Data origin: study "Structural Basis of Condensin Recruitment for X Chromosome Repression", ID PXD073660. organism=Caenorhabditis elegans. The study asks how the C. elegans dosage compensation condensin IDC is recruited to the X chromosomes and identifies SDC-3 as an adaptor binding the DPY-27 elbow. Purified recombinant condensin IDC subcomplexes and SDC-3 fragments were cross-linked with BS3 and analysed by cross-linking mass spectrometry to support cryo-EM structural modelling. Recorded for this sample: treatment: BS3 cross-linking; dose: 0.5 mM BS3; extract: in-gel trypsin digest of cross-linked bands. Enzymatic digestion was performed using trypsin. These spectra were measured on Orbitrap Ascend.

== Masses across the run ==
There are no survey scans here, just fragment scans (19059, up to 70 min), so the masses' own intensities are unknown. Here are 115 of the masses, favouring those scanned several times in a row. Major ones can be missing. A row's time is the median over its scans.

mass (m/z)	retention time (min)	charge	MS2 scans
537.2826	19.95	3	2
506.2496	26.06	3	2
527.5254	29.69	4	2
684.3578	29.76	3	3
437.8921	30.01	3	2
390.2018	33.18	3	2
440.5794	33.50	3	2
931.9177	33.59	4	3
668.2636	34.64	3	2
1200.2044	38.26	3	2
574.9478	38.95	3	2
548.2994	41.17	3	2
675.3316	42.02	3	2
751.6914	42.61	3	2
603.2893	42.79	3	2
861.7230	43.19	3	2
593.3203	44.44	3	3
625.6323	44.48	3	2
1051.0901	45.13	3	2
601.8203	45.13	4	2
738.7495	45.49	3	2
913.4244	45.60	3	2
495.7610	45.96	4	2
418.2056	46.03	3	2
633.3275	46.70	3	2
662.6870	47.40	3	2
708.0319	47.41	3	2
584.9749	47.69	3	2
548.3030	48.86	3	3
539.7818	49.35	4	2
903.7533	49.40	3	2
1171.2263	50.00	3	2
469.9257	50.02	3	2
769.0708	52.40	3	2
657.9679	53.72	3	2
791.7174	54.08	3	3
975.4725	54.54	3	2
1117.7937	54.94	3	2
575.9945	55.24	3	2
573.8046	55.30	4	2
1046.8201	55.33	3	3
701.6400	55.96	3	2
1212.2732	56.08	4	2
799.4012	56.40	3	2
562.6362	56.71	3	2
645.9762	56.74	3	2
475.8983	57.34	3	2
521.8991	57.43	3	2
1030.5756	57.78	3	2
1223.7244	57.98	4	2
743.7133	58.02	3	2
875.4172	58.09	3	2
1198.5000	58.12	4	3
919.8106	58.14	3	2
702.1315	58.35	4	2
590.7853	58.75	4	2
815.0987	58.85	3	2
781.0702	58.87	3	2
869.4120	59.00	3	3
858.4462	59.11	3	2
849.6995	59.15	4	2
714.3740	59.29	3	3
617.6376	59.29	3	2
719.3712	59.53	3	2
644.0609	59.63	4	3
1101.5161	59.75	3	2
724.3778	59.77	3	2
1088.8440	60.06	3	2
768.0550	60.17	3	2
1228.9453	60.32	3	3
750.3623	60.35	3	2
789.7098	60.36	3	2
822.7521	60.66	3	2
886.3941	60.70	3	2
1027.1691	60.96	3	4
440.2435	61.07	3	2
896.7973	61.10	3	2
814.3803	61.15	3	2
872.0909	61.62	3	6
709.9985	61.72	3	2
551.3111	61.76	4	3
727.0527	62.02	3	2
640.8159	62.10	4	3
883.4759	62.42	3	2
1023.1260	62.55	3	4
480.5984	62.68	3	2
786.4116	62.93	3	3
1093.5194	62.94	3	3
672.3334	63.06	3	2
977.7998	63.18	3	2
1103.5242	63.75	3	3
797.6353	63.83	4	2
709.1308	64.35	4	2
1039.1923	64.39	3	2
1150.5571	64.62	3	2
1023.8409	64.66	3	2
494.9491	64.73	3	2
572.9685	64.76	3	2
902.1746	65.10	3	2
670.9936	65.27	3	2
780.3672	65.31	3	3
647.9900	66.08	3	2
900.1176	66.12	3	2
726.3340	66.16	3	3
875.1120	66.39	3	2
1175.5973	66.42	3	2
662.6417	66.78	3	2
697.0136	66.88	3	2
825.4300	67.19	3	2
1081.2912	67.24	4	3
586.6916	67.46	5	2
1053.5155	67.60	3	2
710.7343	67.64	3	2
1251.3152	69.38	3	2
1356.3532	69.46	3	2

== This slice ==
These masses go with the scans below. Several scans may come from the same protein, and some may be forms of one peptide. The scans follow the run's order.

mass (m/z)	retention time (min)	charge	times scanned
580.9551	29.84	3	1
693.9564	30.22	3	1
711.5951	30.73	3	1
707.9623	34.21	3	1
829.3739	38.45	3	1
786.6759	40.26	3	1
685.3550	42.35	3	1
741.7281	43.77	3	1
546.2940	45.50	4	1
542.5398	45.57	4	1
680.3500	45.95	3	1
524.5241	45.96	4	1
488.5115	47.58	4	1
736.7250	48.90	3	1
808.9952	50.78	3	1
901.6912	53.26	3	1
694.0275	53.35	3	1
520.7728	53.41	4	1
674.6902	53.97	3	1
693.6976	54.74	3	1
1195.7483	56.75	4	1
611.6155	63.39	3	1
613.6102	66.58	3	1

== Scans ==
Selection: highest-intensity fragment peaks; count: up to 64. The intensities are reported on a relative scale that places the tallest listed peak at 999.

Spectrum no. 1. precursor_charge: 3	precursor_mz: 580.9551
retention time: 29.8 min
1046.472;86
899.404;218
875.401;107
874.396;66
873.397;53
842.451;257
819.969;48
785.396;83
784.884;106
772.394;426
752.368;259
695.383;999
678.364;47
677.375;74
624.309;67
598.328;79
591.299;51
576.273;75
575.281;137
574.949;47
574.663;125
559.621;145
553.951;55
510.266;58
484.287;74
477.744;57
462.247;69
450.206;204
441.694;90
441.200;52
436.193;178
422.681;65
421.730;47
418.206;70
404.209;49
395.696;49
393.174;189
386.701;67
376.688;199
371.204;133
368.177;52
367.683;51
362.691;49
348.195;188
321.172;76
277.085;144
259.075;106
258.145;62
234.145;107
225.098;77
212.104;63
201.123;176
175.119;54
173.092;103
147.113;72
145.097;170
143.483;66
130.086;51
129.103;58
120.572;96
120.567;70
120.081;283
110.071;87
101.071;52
Ranked matches:
  TASHINQM[Oxidation]FPNIHSK	0.99
Peak identities: 101.071 -> imm. Q, 110.071 -> imm. H, 120.081 -> imm. F, 129.103 -> y1-18, 130.086 -> y1-17, 145.097 -> a2, 147.113 -> y1, 173.092 -> b2, 212.104 -> internal-PN, 225.098 -> internal-SH, 234.145 -> y2, 348.195 -> y6^2, 367.683 -> b7-18^2, 368.177 -> b7-17^2, 371.204 -> y3, 376.688 -> b7^2, 421.730 -> y7^2, 441.200 -> b8-18^2, 441.694 -> b8-17^2, 450.206 -> b8^2, 462.247 -> internal-PNIH, 484.287 -> y4, 510.266 -> b5, 559.621 -> precursor-64^3, 574.949 -> precursor-18^3, 575.281 -> precursor-17^3, 598.328 -> y5, 624.309 -> b6, 677.375 -> y6-18, 695.383 -> y6, 752.368 -> b7, 784.884 -> y13^2, 842.451 -> y7, 899.404 -> b8, 1046.472 -> b9

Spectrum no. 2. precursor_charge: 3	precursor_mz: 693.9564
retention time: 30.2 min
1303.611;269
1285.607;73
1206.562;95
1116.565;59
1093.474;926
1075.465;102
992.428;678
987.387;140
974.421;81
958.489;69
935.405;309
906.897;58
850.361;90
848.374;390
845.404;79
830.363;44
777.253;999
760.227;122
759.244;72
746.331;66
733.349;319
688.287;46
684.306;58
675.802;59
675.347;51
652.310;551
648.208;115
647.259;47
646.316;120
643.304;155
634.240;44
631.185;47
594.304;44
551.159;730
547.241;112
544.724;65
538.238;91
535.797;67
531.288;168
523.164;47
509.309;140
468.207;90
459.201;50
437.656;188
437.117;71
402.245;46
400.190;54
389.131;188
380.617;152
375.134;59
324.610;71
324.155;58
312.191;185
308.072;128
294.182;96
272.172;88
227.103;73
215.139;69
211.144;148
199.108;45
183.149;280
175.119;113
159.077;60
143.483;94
Ranked matches:
  C[Carbamidomethyl]M[Oxidation]ENPEPITGSDSDENLR	0.99
Peak identities: 159.077 -> internal-TG, 175.119 -> y1, 183.149 -> internal-PI-28, 199.108 -> internal-PE-28, 211.144 -> internal-PI, 215.139 -> internal-IT, 227.103 -> internal-PE, 294.182 -> internal-PIT-18, 308.072 -> b2, 312.191 -> internal-PIT, 324.155 -> internal-PEP, 402.245 -> y3, 437.117 -> b3, 459.201 -> y8-18^2, 468.207 -> y8^2, 523.164 -> a4, 531.288 -> y4, 538.238 -> y10-18^2, 547.241 -> y10^2, 551.159 -> b4, 631.185 -> b5-17, 643.304 -> y12-18^2, 646.316 -> y5, 648.208 -> b5, 652.310 -> y12^2, 688.287 -> precursor-17^3, 733.349 -> y6, 759.244 -> b6-18, 760.227 -> b6-17, 777.253 -> b6, 830.363 -> y7-18, 848.374 -> y7, 935.405 -> y8, 974.421 -> y9-18, 987.387 -> b8, 992.428 -> y9, 1075.465 -> y10-18, 1093.474 -> y10, 1206.562 -> y11, 1285.607 -> y12-18, 1303.611 -> y12

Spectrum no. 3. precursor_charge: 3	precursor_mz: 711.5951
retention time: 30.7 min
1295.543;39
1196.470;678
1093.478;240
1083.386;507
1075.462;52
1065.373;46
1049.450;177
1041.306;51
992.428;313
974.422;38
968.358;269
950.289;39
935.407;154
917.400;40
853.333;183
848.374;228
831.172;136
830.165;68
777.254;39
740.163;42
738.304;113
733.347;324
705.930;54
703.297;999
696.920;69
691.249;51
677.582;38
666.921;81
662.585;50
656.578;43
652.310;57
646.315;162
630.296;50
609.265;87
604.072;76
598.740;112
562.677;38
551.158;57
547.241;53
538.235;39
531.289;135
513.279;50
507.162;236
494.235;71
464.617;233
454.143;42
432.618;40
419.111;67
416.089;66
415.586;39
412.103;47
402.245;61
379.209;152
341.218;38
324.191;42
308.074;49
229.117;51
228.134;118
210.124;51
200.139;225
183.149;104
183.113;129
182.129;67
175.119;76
Relative to scan 2, this peptide measures about 52.92 Da heavier. The peaks in common include scan 2's y5, y6, y7, y8, y9, y10, y10^2 and y12^2. Moved by the same mass: that scan's b4 to 604.072, b6 to 830.165.
Ranked matches:
  C[Carbamidomethyl]M[Oxidation]ENPEPITGSDSDENLR + an iron(III) ion in place of three protons (+52.911 Da) (site open)	0.90
Peak identities: 175.119 -> y1, 308.074 -> b2, 402.245 -> y3, 513.279 -> y4-18, 531.289 -> y4, 538.235 -> y10-18^2, 547.241 -> y10^2, 604.072 -> b4, 646.315 -> y5, 652.310 -> y12^2, 733.347 -> y6, 830.165 -> b6, 848.374 -> y7, 917.400 -> y8-18, 935.407 -> y8, 974.422 -> y9-18, 992.428 -> y9, 1075.462 -> y10-18, 1093.478 -> y10

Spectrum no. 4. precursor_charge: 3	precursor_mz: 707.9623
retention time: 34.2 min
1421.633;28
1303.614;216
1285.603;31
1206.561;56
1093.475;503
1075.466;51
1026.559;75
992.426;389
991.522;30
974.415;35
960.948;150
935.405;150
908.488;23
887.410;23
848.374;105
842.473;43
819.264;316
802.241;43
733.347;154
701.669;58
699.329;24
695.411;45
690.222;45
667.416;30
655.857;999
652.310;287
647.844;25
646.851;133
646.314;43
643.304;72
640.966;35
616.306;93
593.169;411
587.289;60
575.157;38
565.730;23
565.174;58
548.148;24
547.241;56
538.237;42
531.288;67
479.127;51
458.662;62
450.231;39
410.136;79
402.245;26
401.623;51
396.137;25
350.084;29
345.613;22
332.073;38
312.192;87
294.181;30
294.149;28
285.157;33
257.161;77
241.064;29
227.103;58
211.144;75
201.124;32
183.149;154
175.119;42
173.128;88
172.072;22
Against scan 2, this peptide measures about 42.02 Da heavier. Recurring here: scan 2's y7, y8, y9, y10, y10^2, y11, y12 and y12^2. Moved by the same mass: that scan's b2 to 350.084, b3 to 479.127, b4 to 593.169, b5 to 690.222, b6 to 819.264.
Ranked matches:
  [Acetyl]-C[Carbamidomethyl]M[Oxidation]ENPEPITGSDSDENLR	0.90
Peak identities: 175.119 -> y1, 183.149 -> internal-PI-28, 211.144 -> internal-PI, 227.103 -> internal-PE, 294.181 -> internal-PIT-18, 312.192 -> internal-PIT, 332.073 -> b2-18, 350.084 -> b2, 402.245 -> y3, 479.127 -> b3, 531.288 -> y4, 538.237 -> y10-18^2, 547.241 -> y10^2, 565.174 -> a4, 575.157 -> b4-18, 593.169 -> b4, 643.304 -> y12-18^2, 646.314 -> y5, 652.310 -> y12^2, 690.222 -> b5, 733.347 -> y6, 802.241 -> b6-17, 819.264 -> b6, 848.374 -> y7, 935.405 -> y8, 974.415 -> y9-18, 992.426 -> y9, 1075.466 -> y10-18, 1093.475 -> y10, 1206.561 -> y11, 1285.603 -> y12-18, 1303.614 -> y12

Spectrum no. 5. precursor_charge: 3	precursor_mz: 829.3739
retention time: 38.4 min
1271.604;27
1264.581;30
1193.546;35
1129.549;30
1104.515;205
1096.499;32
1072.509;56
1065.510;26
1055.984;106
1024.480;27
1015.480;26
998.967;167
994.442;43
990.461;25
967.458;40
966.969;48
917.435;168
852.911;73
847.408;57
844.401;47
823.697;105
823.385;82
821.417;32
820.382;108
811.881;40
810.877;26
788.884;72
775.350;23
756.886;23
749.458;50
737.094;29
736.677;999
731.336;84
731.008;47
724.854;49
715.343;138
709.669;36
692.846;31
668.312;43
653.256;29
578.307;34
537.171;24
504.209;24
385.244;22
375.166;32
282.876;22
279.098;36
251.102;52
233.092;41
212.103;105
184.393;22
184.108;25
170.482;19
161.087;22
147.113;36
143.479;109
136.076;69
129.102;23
Ranked matches:
  YDPNYEQQLAAAQM[Oxidation]GPDM[Oxidation]QRK	0.99
Peak identities: 129.102 -> y1-18, 136.076 -> imm. Y, 147.113 -> y1, 251.102 -> a2, 279.098 -> b2, 375.166 -> internal-PNY, 504.209 -> internal-PNYE, 578.307 -> y4, 653.256 -> b5, 668.312 -> y12^2, 724.854 -> y13^2, 736.677 -> y19^3, 756.886 -> y14-64^2, 788.884 -> y14^2, 823.697 -> precursor-17^3, 844.401 -> y15-17^2, 847.408 -> y7, 852.911 -> y15^2, 917.435 -> y16^2, 966.969 -> y17-64^2, 990.461 -> y17-17^2, 994.442 -> y8, 998.967 -> y17^2, 1055.984 -> y18^2, 1072.509 -> y19-64^2, 1104.515 -> y19^2, 1129.549 -> y10-64, 1193.546 -> y10, 1264.581 -> y11

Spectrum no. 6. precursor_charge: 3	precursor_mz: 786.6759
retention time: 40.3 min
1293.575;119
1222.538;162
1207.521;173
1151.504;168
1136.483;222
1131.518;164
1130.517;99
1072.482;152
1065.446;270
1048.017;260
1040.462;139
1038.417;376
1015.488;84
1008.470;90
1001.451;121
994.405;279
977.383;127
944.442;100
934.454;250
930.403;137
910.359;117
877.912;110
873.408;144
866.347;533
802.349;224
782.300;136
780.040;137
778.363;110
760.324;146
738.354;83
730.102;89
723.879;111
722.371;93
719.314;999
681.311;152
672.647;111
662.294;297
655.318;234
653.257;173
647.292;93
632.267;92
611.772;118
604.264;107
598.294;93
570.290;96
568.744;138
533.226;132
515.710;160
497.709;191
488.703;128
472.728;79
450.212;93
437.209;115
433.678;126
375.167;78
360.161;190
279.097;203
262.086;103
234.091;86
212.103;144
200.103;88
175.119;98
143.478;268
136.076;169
Compared with scan 5, this peptide measures about 128.09 Da lighter. Shared peaks include scan 5's b2 and b5. Shifted by that mass: that scan's y4 to 450.212 (y3 here), y7 to 719.314 (y6 here), y8 to 866.347 (y7 here), y10 to 1065.446 (y9 here), y11 to 1136.483 (y10 here).
Ranked matches:
  YDPNYEQQLAAAQM[Oxidation]GPDM[Oxidation]QR	0.99
Peak identities: 136.076 -> imm. Y, 175.119 -> y1, 200.103 -> internal-AQ, 212.103 -> internal-PN, 279.097 -> b2, 360.161 -> y6^2, 375.167 -> internal-PNY, 433.678 -> y7^2, 450.212 -> y3, 488.703 -> y8-18^2, 497.709 -> y8^2, 533.226 -> y9^2, 568.744 -> y10^2, 598.294 -> y5-64, 604.264 -> y11^2, 632.267 -> internal-PNYEQ, 653.257 -> b5, 655.318 -> y6-64, 662.294 -> y5, 719.314 -> y6, 760.324 -> internal-PNYEQQ, 782.300 -> b6, 802.349 -> y7-64, 866.347 -> y7, 910.359 -> b7, 977.383 -> y8-17, 994.405 -> y8, 1001.451 -> y9-64, 1008.470 -> y18-64^2, 1038.417 -> b8, 1040.462 -> y18^2, 1065.446 -> y9, 1072.482 -> y10-64, 1136.483 -> y10, 1151.504 -> b9, 1207.521 -> y11, 1222.538 -> b10, 1293.575 -> b11

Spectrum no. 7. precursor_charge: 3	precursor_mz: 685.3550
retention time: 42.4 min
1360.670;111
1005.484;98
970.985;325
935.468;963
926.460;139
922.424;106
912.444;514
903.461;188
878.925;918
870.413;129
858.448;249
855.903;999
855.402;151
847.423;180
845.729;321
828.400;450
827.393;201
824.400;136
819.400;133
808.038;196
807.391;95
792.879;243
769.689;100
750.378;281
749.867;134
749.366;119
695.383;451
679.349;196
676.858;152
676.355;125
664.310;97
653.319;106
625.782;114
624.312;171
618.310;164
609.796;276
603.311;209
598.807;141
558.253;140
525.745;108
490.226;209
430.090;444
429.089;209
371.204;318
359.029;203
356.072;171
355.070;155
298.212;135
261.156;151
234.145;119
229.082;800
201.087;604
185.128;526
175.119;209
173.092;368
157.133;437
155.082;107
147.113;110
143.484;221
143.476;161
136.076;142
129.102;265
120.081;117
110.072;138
Ranked matches: no reliable match

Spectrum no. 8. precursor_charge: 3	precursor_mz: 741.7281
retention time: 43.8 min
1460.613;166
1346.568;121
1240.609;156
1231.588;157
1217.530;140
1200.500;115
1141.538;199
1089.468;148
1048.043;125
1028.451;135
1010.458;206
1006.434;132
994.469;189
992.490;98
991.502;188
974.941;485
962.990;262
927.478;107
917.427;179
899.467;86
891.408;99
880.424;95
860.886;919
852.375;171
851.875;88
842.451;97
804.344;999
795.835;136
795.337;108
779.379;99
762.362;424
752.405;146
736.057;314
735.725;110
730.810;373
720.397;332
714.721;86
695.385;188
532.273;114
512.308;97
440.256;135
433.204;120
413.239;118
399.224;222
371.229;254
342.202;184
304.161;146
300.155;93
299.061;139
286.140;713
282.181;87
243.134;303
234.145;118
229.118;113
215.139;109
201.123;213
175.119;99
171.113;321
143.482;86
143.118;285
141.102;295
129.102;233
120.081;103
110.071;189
Ranked matches: no peptide assigned

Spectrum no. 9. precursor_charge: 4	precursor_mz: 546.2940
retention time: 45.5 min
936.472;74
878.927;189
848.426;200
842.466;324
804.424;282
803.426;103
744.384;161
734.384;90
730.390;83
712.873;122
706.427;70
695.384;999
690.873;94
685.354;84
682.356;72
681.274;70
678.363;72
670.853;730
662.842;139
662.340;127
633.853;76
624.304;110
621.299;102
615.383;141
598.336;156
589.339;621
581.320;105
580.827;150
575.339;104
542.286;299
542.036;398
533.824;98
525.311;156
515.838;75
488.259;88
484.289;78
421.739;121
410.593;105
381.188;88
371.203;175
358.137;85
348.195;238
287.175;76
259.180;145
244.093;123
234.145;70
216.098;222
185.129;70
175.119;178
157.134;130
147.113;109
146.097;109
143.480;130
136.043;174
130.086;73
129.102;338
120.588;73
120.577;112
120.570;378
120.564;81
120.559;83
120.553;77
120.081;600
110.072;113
Compared with scan 1, this peptide measures about 441.30 Da heavier. Recurring here: that scan's y1, y2, y3, y4, y5, y6 and y6^2. Shifted by that mass, divided by the ion's charge: scan 1's b8^2 to 670.853 (b12^2 here).
Ranked matches:
  KLALTASHINQM[Dioxidation]FPNIHSK	0.90
Peak identities: 110.072 -> imm. H, 120.081 -> imm. F, 129.102 -> y1-18, 130.086 -> y1-17, 147.113 -> y1, 157.134 -> internal-LA-28, 185.129 -> internal-LA, 234.145 -> y2, 348.195 -> y6^2, 371.203 -> y3, 484.289 -> y4, 525.311 -> b10^2, 542.036 -> precursor-17^4, 542.286 -> precursor-17^4 iso1, 580.827 -> b11-17^2, 589.339 -> b11^2, 598.336 -> y5, 624.304 -> y10^2, 662.340 -> b12-17^2, 662.842 -> b12-17^2 iso1, 670.853 -> b12^2, 678.363 -> y6-17, 685.354 -> y18^3, 695.384 -> y6, 744.384 -> b13^2, 878.927 -> y15^2

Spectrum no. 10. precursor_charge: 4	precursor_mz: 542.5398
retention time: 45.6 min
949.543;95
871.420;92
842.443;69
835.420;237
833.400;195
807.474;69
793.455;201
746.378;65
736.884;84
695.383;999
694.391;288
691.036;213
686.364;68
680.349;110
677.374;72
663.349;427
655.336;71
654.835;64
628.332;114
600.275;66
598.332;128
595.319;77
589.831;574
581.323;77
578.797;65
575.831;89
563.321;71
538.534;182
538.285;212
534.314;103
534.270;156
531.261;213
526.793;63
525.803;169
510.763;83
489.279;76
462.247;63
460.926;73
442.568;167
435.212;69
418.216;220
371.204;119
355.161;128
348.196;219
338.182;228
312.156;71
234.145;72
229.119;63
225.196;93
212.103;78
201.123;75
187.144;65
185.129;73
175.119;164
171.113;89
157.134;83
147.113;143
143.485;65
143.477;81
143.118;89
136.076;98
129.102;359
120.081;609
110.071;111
Against scan 1, the neutral mass is about 426.29 Da heavier. The peaks in common include scan 1's y1, y2, y3, y5, y6 and y6^2. Shifted by that mass, divided by the ion's charge: that scan's b7^2 to 589.831 (b11^2 here), b8^2 to 663.349 (b12^2 here).
Ranked matches:
  KLALTASHIN[Deamidated]QM[Oxidation]FPNIHSK	0.80
  KLALTASHINQ[Deamidated]M[Oxidation]FPNIHSK	0.05
Too few site-determining ions to place the modification firmly.
Peak identities (first sequence): 110.071 -> imm. H, 120.081 -> imm. F, 129.102 -> y1-18, 147.113 -> y1, 157.134 -> internal-LA-28, 185.129 -> internal-LA, 201.123 -> internal-IN[Deamidated]-28, 212.103 -> internal-PN, 229.119 -> internal-IN[Deamidated], 234.145 -> y2, 338.182 -> internal-SHI, 348.196 -> y6^2, 371.204 -> y3, 442.568 -> b12^3, 462.247 -> internal-PNIH, 525.803 -> b10^2, 538.285 -> precursor-17^4, 538.534 -> precursor-17^4 iso1, 581.323 -> b11-17^2, 589.831 -> b11^2, 598.332 -> y5, 654.835 -> b12-17^2, 655.336 -> b12-17^2 iso1, 663.349 -> b12^2, 677.374 -> y6-18, 680.349 -> y18^3, 695.383 -> y6, 736.884 -> b13^2, 871.420 -> y15^2

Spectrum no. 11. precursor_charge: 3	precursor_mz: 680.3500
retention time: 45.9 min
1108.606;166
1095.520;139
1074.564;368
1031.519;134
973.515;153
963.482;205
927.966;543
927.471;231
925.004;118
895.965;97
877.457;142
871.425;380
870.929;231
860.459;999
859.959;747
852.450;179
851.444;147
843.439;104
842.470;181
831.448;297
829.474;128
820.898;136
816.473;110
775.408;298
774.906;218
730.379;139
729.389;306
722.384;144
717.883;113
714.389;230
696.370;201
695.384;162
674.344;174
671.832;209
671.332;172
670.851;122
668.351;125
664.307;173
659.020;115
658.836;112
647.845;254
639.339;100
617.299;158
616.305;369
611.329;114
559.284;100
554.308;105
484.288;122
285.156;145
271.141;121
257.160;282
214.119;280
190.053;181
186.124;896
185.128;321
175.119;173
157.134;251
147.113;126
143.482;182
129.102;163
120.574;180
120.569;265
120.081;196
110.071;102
Ranked matches:
  LALTASHINQM[Oxidation]FPN[Deamidated]IHSK	0.85
Peak identities: 110.071 -> imm. H, 120.081 -> imm. F, 129.102 -> y1-18, 147.113 -> y1, 157.134 -> a2, 185.128 -> b2, 484.288 -> y4, 659.020 -> precursor-64^3, 674.344 -> precursor-18^3, 696.370 -> y6, 820.898 -> y14^2, 843.439 -> y7, 871.425 -> y15^2, 895.965 -> y16-64^2, 927.966 -> y16^2, 963.482 -> y17^2

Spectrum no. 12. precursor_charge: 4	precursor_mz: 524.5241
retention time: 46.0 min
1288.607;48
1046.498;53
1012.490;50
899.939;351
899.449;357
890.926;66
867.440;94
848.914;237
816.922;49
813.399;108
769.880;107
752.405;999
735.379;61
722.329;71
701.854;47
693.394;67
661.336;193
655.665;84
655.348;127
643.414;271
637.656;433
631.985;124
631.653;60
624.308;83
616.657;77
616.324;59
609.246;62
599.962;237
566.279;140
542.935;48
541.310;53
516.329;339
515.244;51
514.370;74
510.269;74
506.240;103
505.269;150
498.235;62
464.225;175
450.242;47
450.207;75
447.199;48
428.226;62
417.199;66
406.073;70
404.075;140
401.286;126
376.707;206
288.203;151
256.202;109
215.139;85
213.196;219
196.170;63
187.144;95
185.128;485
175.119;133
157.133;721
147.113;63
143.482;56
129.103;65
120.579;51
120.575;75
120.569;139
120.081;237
Against scan 11, this peptide measures about 56.04 Da heavier. Shared peaks include that scan's b2 and y1. Moved by the same mass, divided by the ion's charge: that scan's y6 to 752.405, y14^2 to 848.914.
Ranked matches:
  LALTASHINQM[Oxidation]FPNIH[Carbamidomethyl]SK	0.75
Peak identities: 120.081 -> imm. F, 129.103 -> y1-18, 147.113 -> y1, 157.133 -> a2, 185.128 -> b2, 187.144 -> internal-LT-28, 215.139 -> internal-LT, 376.707 -> y6^2, 428.226 -> y3, 450.242 -> y7^2, 515.244 -> y8-17^2, 541.310 -> y4, 566.279 -> y14^3, 599.962 -> y15^3, 637.656 -> y16^3, 655.348 -> y5, 661.336 -> y17^3, 735.379 -> y6-17, 752.405 -> y6, 769.880 -> y12^2, 813.399 -> y13^2, 816.922 -> y14-64^2, 848.914 -> y14^2, 890.926 -> y15-17^2, 1288.607 -> y10

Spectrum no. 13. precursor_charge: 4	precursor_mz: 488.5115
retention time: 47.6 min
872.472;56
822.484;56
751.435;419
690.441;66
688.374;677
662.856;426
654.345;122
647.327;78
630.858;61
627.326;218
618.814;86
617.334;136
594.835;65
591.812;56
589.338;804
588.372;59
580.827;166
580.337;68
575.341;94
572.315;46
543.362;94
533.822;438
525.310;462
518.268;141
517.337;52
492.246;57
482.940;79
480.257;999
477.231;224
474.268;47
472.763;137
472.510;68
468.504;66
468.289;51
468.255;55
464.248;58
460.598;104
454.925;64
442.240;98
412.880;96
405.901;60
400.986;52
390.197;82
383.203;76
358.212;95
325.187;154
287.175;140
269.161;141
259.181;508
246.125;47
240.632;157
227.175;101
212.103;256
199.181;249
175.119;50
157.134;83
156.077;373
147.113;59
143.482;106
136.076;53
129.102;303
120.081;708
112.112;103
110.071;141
Ranked matches:
  KLALTASHINQM[Oxidation]FPNIH	0.99
Peak identities: 110.071 -> imm. H, 120.081 -> imm. F, 156.077 -> y1, 212.103 -> internal-PN, 240.632 -> y4^2, 269.161 -> y2, 325.187 -> internal-PNI, 383.203 -> y3, 442.240 -> b12^3, 468.289 -> b9^2, 472.510 -> precursor-64^4, 472.763 -> precursor-64^4 iso1, 480.257 -> y4, 525.310 -> b10^2, 580.337 -> b11-18^2, 580.827 -> b11-17^2, 589.338 -> b11^2, 627.326 -> y5, 654.345 -> b12-17^2, 662.856 -> b12^2, 822.484 -> b8

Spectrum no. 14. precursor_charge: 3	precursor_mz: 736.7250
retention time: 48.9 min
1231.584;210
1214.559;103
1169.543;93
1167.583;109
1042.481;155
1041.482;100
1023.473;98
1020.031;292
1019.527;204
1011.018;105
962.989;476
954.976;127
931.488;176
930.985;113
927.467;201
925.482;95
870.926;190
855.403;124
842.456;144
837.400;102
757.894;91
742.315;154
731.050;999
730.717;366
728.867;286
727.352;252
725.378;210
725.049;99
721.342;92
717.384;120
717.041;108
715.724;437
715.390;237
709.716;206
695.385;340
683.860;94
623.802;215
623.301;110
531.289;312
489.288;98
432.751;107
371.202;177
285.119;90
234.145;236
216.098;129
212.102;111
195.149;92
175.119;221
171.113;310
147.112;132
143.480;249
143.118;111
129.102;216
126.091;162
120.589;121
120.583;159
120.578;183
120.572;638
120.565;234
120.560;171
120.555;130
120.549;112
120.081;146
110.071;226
Compared with scan 1, the neutral mass is about 467.31 Da heavier. Recurring here: that scan's y1, y2, y3, y6 and y7. Moved by the same mass, divided by the ion's charge: scan 1's b8^2 to 683.860 (b12^2 here).
Ranked matches:
  [Acetyl]-KLALTASHINQM[Oxidation]FPNIHSK	0.65
  K[Acetyl]LALTASHINQM[Oxidation]FPNIHSK	0.25
Too few site-determining ions to place the modification firmly.
Peak identities (first sequence): 110.071 -> imm. H, 120.081 -> imm. F, 129.102 -> y1-18, 143.118 -> a1, 147.112 -> y1, 171.113 -> b1, 234.145 -> y2, 371.202 -> y3, 432.751 -> b8^2, 489.288 -> b9^2, 683.860 -> b12^2, 695.385 -> y6, 715.390 -> precursor-64^3, 715.724 -> precursor-64^3 iso1, 730.717 -> precursor-18^3, 731.050 -> precursor-17^3, 842.456 -> y7, 870.926 -> y15^2, 925.482 -> y8-64, 927.467 -> y16^2, 930.985 -> y17-64^2, 931.488 -> y17-64^2 iso1, 962.989 -> y17^2, 1011.018 -> y18-17^2, 1019.527 -> y18^2, 1020.031 -> y18^2 iso1, 1167.583 -> y10-64, 1214.559 -> y10-17, 1231.584 -> y10

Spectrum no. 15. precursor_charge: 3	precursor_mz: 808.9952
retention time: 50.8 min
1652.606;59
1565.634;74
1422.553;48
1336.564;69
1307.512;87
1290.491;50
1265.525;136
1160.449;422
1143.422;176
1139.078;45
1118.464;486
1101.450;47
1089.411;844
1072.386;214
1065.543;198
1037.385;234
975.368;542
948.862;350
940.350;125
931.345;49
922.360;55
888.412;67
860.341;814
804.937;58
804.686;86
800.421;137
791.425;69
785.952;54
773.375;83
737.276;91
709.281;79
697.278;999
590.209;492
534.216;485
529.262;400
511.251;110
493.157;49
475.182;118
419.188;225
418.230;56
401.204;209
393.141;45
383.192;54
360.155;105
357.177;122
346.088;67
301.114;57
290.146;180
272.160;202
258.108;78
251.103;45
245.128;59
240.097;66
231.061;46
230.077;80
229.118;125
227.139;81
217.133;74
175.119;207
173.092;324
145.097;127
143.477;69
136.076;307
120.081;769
Ranked matches:
  TAVEQPFDDDFANDYYDEDR	0.99
Peak identities: 120.081 -> imm. F, 136.076 -> imm. Y, 145.097 -> a2, 173.092 -> b2, 175.119 -> y1, 217.133 -> internal-PF-28, 229.118 -> internal-VE, 230.077 -> internal-ND, 231.061 -> internal-DD, 240.097 -> internal-EQ-18, 245.128 -> internal-PF, 258.108 -> internal-EQ, 272.160 -> b3, 290.146 -> y2, 301.114 -> internal-AND, 346.088 -> internal-DDD, 357.177 -> internal-VEQ, 360.155 -> internal-PFD, 383.192 -> b4-18, 393.141 -> internal-NDY, 401.204 -> b4, 419.188 -> y3, 475.182 -> internal-PFDD, 493.157 -> internal-FDDD, 511.251 -> b5-18, 529.262 -> b5, 534.216 -> y4, 590.209 -> internal-PFDDD, 697.278 -> y5, 737.276 -> internal-PFDDDF, 773.375 -> b7, 860.341 -> y6, 888.412 -> b8, 940.350 -> y15-17^2, 948.862 -> y15^2, 975.368 -> y7, 1072.386 -> y8-17, 1089.411 -> y8, 1118.464 -> b10, 1143.422 -> y9-17, 1160.449 -> y9, 1265.525 -> b11, 1290.491 -> y10-17, 1307.512 -> y10, 1336.564 -> b12, 1422.553 -> y11, 1565.634 -> b14, 1652.606 -> y13

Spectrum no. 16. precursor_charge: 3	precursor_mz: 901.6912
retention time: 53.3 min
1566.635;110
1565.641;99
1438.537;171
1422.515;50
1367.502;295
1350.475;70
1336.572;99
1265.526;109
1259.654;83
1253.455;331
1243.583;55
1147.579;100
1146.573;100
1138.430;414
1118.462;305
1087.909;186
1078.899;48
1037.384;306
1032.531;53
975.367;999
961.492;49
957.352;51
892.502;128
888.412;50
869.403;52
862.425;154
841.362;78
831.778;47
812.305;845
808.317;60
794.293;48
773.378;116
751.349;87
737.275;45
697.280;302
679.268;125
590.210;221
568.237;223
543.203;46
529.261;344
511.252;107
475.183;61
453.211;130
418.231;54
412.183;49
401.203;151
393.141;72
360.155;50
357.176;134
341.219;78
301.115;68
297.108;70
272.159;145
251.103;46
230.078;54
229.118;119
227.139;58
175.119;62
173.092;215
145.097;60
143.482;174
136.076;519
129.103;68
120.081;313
Relative to scan 15, the neutral mass is about 278.09 Da heavier. The peaks in common include that scan's b4, b5, b7, b8, b10, b11, b12 and b14. Moved by the same mass: that scan's y1 to 453.211 (y3 here), y2 to 568.237 (y4 here), y3 to 697.280 (y5 here), y4 to 812.305 (y6 here), y5 to 975.367 (y7 here).
Ranked matches:
  TAVEQPFDDDFANDYYDEDRYD	0.99
Peak identities: 120.081 -> imm. F, 136.076 -> imm. Y, 145.097 -> a2, 173.092 -> b2, 229.118 -> internal-VE, 230.078 -> internal-ND, 272.159 -> b3, 297.108 -> y2, 301.115 -> internal-AND, 357.176 -> internal-VEQ, 360.155 -> internal-PFD, 393.141 -> internal-NDY, 401.203 -> b4, 453.211 -> y3, 475.183 -> internal-PFDD, 511.252 -> b5-18, 529.261 -> b5, 568.237 -> y4, 590.210 -> internal-PFDDD, 679.268 -> y5-18, 697.280 -> y5, 737.275 -> internal-PFDDDF, 773.378 -> b7, 794.293 -> y6-18, 812.305 -> y6, 888.412 -> b8, 957.352 -> y7-18, 975.367 -> y7, 1078.899 -> y17-18^2, 1087.909 -> y17^2, 1118.462 -> b10, 1138.430 -> y8, 1253.455 -> y9, 1265.526 -> b11, 1336.572 -> b12, 1350.475 -> y10-17, 1367.502 -> y10, 1438.537 -> y11, 1565.641 -> b14, 1566.635 -> b14 iso1

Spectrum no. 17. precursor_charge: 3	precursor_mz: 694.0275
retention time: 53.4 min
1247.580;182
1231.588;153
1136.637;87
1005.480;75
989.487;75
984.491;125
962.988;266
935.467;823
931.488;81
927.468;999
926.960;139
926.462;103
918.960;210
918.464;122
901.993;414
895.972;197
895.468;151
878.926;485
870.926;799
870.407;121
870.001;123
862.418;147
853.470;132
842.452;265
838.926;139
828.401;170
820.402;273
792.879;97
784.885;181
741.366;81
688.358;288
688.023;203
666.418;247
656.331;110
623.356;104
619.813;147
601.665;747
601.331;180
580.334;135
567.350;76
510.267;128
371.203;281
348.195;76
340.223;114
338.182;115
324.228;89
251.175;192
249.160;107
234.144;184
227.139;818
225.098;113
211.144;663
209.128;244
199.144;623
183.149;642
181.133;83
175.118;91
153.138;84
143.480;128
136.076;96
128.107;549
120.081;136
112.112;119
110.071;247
Compared with scan 1, this peptide measures about 339.22 Da heavier. Shared peaks include that scan's y2, y3, y6^2, y7 and y13^2. Shifted by that mass, divided by the ion's charge: that scan's b8^2 to 619.813 (b11^2 here).
Ranked matches:
  [Acetyl]-LALTASHINQM[Oxidation]FPNIHSK	0.75
Peak identities: 110.071 -> imm. H, 120.081 -> imm. F, 128.107 -> a1, 199.144 -> a2, 209.128 -> b2-18, 225.098 -> internal-SH, 227.139 -> b2, 234.144 -> y2, 338.182 -> internal-SHI, 340.223 -> b3, 348.195 -> y6^2, 371.203 -> y3, 619.813 -> b11^2, 688.023 -> precursor-18^3, 688.358 -> precursor-18^3 iso1, 741.366 -> y12^2, 784.885 -> y13^2, 820.402 -> y14^2, 838.926 -> y15-64^2, 842.452 -> y7, 862.418 -> y15-17^2, 870.926 -> y15^2, 895.468 -> y16-64^2, 895.972 -> y16-64^2 iso1, 918.464 -> y16-18^2, 918.960 -> y16-17^2, 927.468 -> y16^2, 962.988 -> y17^2, 989.487 -> y8, 1231.588 -> y10

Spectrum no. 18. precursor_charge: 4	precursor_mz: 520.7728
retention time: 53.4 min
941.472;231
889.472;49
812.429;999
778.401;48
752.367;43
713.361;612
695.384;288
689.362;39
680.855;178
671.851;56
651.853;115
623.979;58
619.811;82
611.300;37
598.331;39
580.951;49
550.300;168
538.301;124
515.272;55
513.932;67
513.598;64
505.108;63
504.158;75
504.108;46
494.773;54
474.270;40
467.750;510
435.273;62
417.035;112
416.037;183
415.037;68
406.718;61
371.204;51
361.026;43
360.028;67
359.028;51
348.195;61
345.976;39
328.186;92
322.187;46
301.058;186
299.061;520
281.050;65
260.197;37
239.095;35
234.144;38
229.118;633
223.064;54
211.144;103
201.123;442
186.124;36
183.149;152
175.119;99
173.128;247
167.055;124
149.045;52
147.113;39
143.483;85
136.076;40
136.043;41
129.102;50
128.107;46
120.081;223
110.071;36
Ranked matches:
  [Acetyl]-LALTASHINQM[Oxidation]FPNIHSK	0.35
Peak identities: 110.071 -> imm. H, 120.081 -> imm. F, 128.107 -> a1, 129.102 -> y1-18, 147.113 -> y1, 234.144 -> y2, 348.195 -> y6^2, 371.204 -> y3, 580.951 -> y15^3, 598.331 -> y5, 611.300 -> b11-17^2, 619.811 -> b11^2, 695.384 -> y6

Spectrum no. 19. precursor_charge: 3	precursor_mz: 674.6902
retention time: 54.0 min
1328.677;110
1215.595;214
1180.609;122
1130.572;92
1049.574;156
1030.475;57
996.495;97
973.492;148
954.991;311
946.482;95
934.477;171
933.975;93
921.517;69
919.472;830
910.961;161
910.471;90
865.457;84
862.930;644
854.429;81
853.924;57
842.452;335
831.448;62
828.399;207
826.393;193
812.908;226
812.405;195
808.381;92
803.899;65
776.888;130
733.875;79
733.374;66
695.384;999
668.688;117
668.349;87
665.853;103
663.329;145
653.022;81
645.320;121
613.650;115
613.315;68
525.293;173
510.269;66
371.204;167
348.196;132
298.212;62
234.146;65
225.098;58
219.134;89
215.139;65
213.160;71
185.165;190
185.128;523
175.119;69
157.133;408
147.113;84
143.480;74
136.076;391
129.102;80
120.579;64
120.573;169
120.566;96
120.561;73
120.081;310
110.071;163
Compared with scan 11, the neutral mass is about 16.98 Da lighter. The peaks in common include scan 11's b2 and y1. Moved by the same mass, divided by the ion's charge: scan 11's y14^2 to 812.405, y15^2 to 862.930, y16^2 to 919.472, y17^2 to 954.991.
Ranked matches:
  LALTASHINQMFPNIHSK	0.99
Peak identities: 110.071 -> imm. H, 120.081 -> imm. F, 129.102 -> y1-18, 147.113 -> y1, 157.133 -> a2, 185.128 -> b2, 215.139 -> internal-LT, 225.098 -> internal-SH, 234.146 -> y2, 298.212 -> b3, 348.196 -> y6^2, 371.204 -> y3, 525.293 -> b10^2, 613.315 -> y16^3, 613.650 -> y16^3 iso1, 668.688 -> precursor-18^3, 695.384 -> y6, 733.374 -> y12^2, 733.875 -> y12^2 iso1, 776.888 -> y13^2, 803.899 -> y14-17^2, 812.405 -> y14^2, 812.908 -> y14^2 iso1, 842.452 -> y7, 853.924 -> y15-18^2, 854.429 -> y15-18^2 iso1, 862.930 -> y15^2, 910.471 -> y16-18^2, 910.961 -> y16-17^2, 919.472 -> y16^2, 921.517 -> b9, 946.482 -> y17-17^2, 954.991 -> y17^2, 973.492 -> y8, 1049.574 -> b10, 1180.609 -> b11, 1215.595 -> y10, 1328.677 -> y11

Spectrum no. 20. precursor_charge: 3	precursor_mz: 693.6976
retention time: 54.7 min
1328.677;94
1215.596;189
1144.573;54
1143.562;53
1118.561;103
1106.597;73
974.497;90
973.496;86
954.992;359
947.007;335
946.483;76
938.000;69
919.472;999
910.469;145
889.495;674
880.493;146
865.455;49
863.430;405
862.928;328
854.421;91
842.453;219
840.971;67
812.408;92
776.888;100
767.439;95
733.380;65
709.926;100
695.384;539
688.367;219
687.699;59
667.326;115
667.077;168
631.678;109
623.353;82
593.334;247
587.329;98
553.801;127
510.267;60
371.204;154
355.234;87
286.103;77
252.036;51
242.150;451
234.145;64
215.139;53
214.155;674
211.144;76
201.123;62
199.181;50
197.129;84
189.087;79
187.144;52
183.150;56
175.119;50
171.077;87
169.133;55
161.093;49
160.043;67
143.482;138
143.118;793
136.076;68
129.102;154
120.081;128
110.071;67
Compared with scan 19, this peptide measures about 57.02 Da heavier. Shared peaks include that scan's y8, y10, y11, y13^2, y14^2, y15^2, y16^2 and y17^2. Moved by the same mass, divided by the ion's charge: that scan's b2 to 242.150, b3 to 355.234, b10 to 1106.597, b10^2 to 553.801.
Ranked matches:
  [Carbamidomethyl]-LALTASHINQMFPNIHSK	0.75
Peak identities: 110.071 -> imm. H, 120.081 -> imm. F, 129.102 -> y1-18, 143.118 -> a1, 187.144 -> internal-LT-28, 197.129 -> internal-LT-18, 214.155 -> a2, 215.139 -> internal-LT, 234.145 -> y2, 242.150 -> b2, 355.234 -> b3, 371.204 -> y3, 553.801 -> b10^2, 687.699 -> precursor-18^3, 695.384 -> y6, 776.888 -> y13^2, 812.408 -> y14^2, 842.453 -> y7, 854.421 -> y15-17^2, 862.928 -> y15^2, 863.430 -> y15^2 iso1, 910.469 -> y16-18^2, 919.472 -> y16^2, 946.483 -> y17-17^2, 954.992 -> y17^2, 973.496 -> y8, 974.497 -> y8 iso1, 1106.597 -> b10, 1215.596 -> y10, 1328.677 -> y11

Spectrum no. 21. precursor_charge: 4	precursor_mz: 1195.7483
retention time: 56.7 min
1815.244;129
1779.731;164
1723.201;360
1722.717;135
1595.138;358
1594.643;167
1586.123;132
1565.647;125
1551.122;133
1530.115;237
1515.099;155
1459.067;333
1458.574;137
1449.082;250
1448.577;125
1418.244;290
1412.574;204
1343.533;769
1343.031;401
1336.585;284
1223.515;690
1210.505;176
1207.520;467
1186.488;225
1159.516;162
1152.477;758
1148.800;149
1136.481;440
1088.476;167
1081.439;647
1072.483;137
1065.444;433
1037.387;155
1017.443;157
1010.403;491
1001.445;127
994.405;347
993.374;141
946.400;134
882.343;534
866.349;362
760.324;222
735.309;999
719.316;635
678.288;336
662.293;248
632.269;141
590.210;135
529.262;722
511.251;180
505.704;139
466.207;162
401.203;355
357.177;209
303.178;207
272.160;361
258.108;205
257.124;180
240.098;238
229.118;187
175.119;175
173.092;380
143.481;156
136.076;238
Compared with scan 16, this peptide measures about 2076.91 Da heavier. Shared peaks include that scan's b2, b3, b4, b5 and b14.
Ranked matches:
  TAVEQPFDDDFANDYYDEDRYDPNYEQQLAAAQM[Oxidation]GPDM[Dioxidation]QR	0.90
Peak identities: 136.076 -> imm. Y, 173.092 -> b2, 175.119 -> y1, 229.118 -> internal-VE, 240.098 -> internal-EQ-18, 257.124 -> internal-QQ, 258.108 -> internal-EQ, 272.160 -> b3, 303.178 -> y2, 357.177 -> internal-VEQ, 401.203 -> b4, 466.207 -> y3, 505.704 -> y8^2, 511.251 -> b5-18, 529.262 -> b5, 590.210 -> internal-PFDDD, 632.269 -> internal-PNYEQ, 678.288 -> y5, 735.309 -> y6, 760.324 -> internal-PNYEQQ, 882.343 -> y7, 946.400 -> y8-64, 993.374 -> y8-17, 1010.403 -> y8, 1017.443 -> y9-64, 1081.439 -> y9, 1088.476 -> y10-64, 1148.800 -> y28^3, 1152.477 -> y10, 1159.516 -> y11-64, 1223.515 -> y11, 1343.031 -> b22^2, 1343.533 -> b22^2 iso1, 1448.577 -> b24^2, 1449.082 -> b24^2 iso1, 1530.115 -> b25^2, 1565.647 -> b14, 1586.123 -> b26-17^2, 1594.643 -> b26^2, 1595.138 -> b26^2 iso1

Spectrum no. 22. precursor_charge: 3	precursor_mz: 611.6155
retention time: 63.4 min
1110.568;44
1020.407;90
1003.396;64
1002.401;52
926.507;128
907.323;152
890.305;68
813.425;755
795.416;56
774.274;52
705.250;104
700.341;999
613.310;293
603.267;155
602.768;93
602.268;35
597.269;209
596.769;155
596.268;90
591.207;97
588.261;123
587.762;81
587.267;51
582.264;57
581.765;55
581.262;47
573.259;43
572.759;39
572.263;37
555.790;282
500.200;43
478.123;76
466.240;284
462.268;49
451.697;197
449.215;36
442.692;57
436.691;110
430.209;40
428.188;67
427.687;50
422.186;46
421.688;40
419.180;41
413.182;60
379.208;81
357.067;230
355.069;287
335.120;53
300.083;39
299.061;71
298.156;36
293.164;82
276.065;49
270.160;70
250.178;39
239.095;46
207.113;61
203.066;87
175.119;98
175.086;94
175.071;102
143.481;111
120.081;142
Ranked matches:
  DSDC[Carbamidomethyl]LNW[Oxidation]LLSFSGFR	0.90
Peak identities: 120.081 -> imm. F, 175.071 -> a2, 175.119 -> y1, 203.066 -> b2, 276.065 -> internal-DC[Carbamidomethyl], 298.156 -> y5-18^2, 300.083 -> b3-18, 379.208 -> y3, 430.209 -> internal-LNW[Oxidation], 449.215 -> y4-17, 466.240 -> y4, 478.123 -> b4, 555.790 -> y9-18^2, 591.207 -> b5, 613.310 -> y5, 700.341 -> y6, 705.250 -> b6, 795.416 -> y7-18, 813.425 -> y7, 890.305 -> b7-17, 907.323 -> b7, 926.507 -> y8, 1002.401 -> b8-18, 1003.396 -> b8-18 iso1, 1020.407 -> b8, 1110.568 -> y9-18

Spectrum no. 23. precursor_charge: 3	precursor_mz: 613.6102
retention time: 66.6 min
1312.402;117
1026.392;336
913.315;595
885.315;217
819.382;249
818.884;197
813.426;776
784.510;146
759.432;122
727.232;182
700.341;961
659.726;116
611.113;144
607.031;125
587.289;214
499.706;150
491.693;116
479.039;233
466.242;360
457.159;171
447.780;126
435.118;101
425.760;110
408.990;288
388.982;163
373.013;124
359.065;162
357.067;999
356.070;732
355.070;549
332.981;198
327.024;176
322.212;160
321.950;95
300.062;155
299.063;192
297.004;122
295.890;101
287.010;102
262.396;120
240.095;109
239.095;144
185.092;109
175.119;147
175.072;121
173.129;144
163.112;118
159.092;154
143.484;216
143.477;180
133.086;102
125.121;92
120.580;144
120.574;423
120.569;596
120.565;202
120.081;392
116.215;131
Against scan 22, this peptide measures about 5.98 Da heavier. The peaks in common include scan 22's y1, y4, y6 and y7. Moved by the same mass: that scan's b7 to 913.315, b8 to 1026.392.
Ranked matches:
  DSDC[Carbamidomethyl]LNWLLSFSGFR plus a sodium ion in place of a proton (+21.982 Da), site not determined	0.90
Peak identities: 120.081 -> imm. F, 159.092 -> imm. W, 175.072 -> a2, 175.119 -> y1, 466.242 -> y4, 700.341 -> y6, 727.232 -> b6, 813.426 -> y7, 818.884 -> y13^2, 819.382 -> y13^2 iso1, 885.315 -> a7, 913.315 -> b7, 1026.392 -> b8

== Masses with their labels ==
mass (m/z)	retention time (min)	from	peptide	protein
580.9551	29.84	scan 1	TASHINQM[Oxidation]FPNIHSK	dpy-26
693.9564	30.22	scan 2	C[Carbamidomethyl]M[Oxidation]ENPEPITGSDSDENLR	dpy-26
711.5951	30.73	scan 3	C[Carbamidomethyl]M[Oxidation]ENPEPITGSDSDENLR, carrying an iron(III) ion in place of three protons (+52.911 Da) at an undetermined site	dpy-26
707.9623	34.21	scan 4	[Acetyl]-C[Carbamidomethyl]M[Oxidation]ENPEPITGSDSDENLR	dpy-26
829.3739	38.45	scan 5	YDPNYEQQLAAAQM[Oxidation]GPDM[Oxidation]QRK	dpy-26
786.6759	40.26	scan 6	YDPNYEQQLAAAQM[Oxidation]GPDM[Oxidation]QR	dpy-26
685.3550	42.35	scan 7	no label	-
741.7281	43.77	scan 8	no label	-
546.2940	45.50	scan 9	KLALTASHINQM[Dioxidation]FPNIHSK	dpy-26
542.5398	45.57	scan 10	KLALTASHIN[Deamidated]QM[Oxidation]FPNIHSK (site uncertain)	dpy-26
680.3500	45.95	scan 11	LALTASHINQM[Oxidation]FPN[Deamidated]IHSK	dpy-26
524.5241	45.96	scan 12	LALTASHINQM[Oxidation]FPNIH[Carbamidomethyl]SK (uncertain)	dpy-26, if the peptide is right
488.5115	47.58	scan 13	KLALTASHINQM[Oxidation]FPNIH	dpy-26
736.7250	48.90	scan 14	[Acetyl]-KLALTASHINQM[Oxidation]FPNIHSK (site uncertain)	dpy-26
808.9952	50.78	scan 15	TAVEQPFDDDFANDYYDEDR	dpy-26
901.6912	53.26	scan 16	TAVEQPFDDDFANDYYDEDRYD	dpy-26
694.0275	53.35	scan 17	[Acetyl]-LALTASHINQM[Oxidation]FPNIHSK (uncertain)	dpy-26, if the peptide is right
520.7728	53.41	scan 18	[Acetyl]-LALTASHINQM[Oxidation]FPNIHSK (only a guess)	dpy-26, if the peptide is right
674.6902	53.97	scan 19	LALTASHINQMFPNIHSK	dpy-26
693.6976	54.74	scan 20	[Carbamidomethyl]-LALTASHINQMFPNIHSK (uncertain)	dpy-26, if the peptide is right
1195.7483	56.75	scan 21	TAVEQPFDDDFANDYYDEDRYDPNYEQQLAAAQM[Oxidation]GPDM[Dioxidation]QR	dpy-26
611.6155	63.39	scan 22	DSDC[Carbamidomethyl]LNW[Oxidation]LLSFSGFR	dpy-26
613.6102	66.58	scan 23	DSDC[Carbamidomethyl]LNWLLSFSGFR and a sodium ion in place of a proton (+21.982 Da), position not fixed by the fragments	dpy-26

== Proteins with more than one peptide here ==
- Scans 1, 2, 3, 4, 5, 6, 9, 10, 11, 13, 14, 15, 16, 19, 21, 22 and 23: 11 peptides of Condensin complex subunit dpy-26 (dpy-26, G5EGE9). These scans cover residues 885-976 of its 1263 residues. Scans 12, 17, 18 and 20 may belong here too.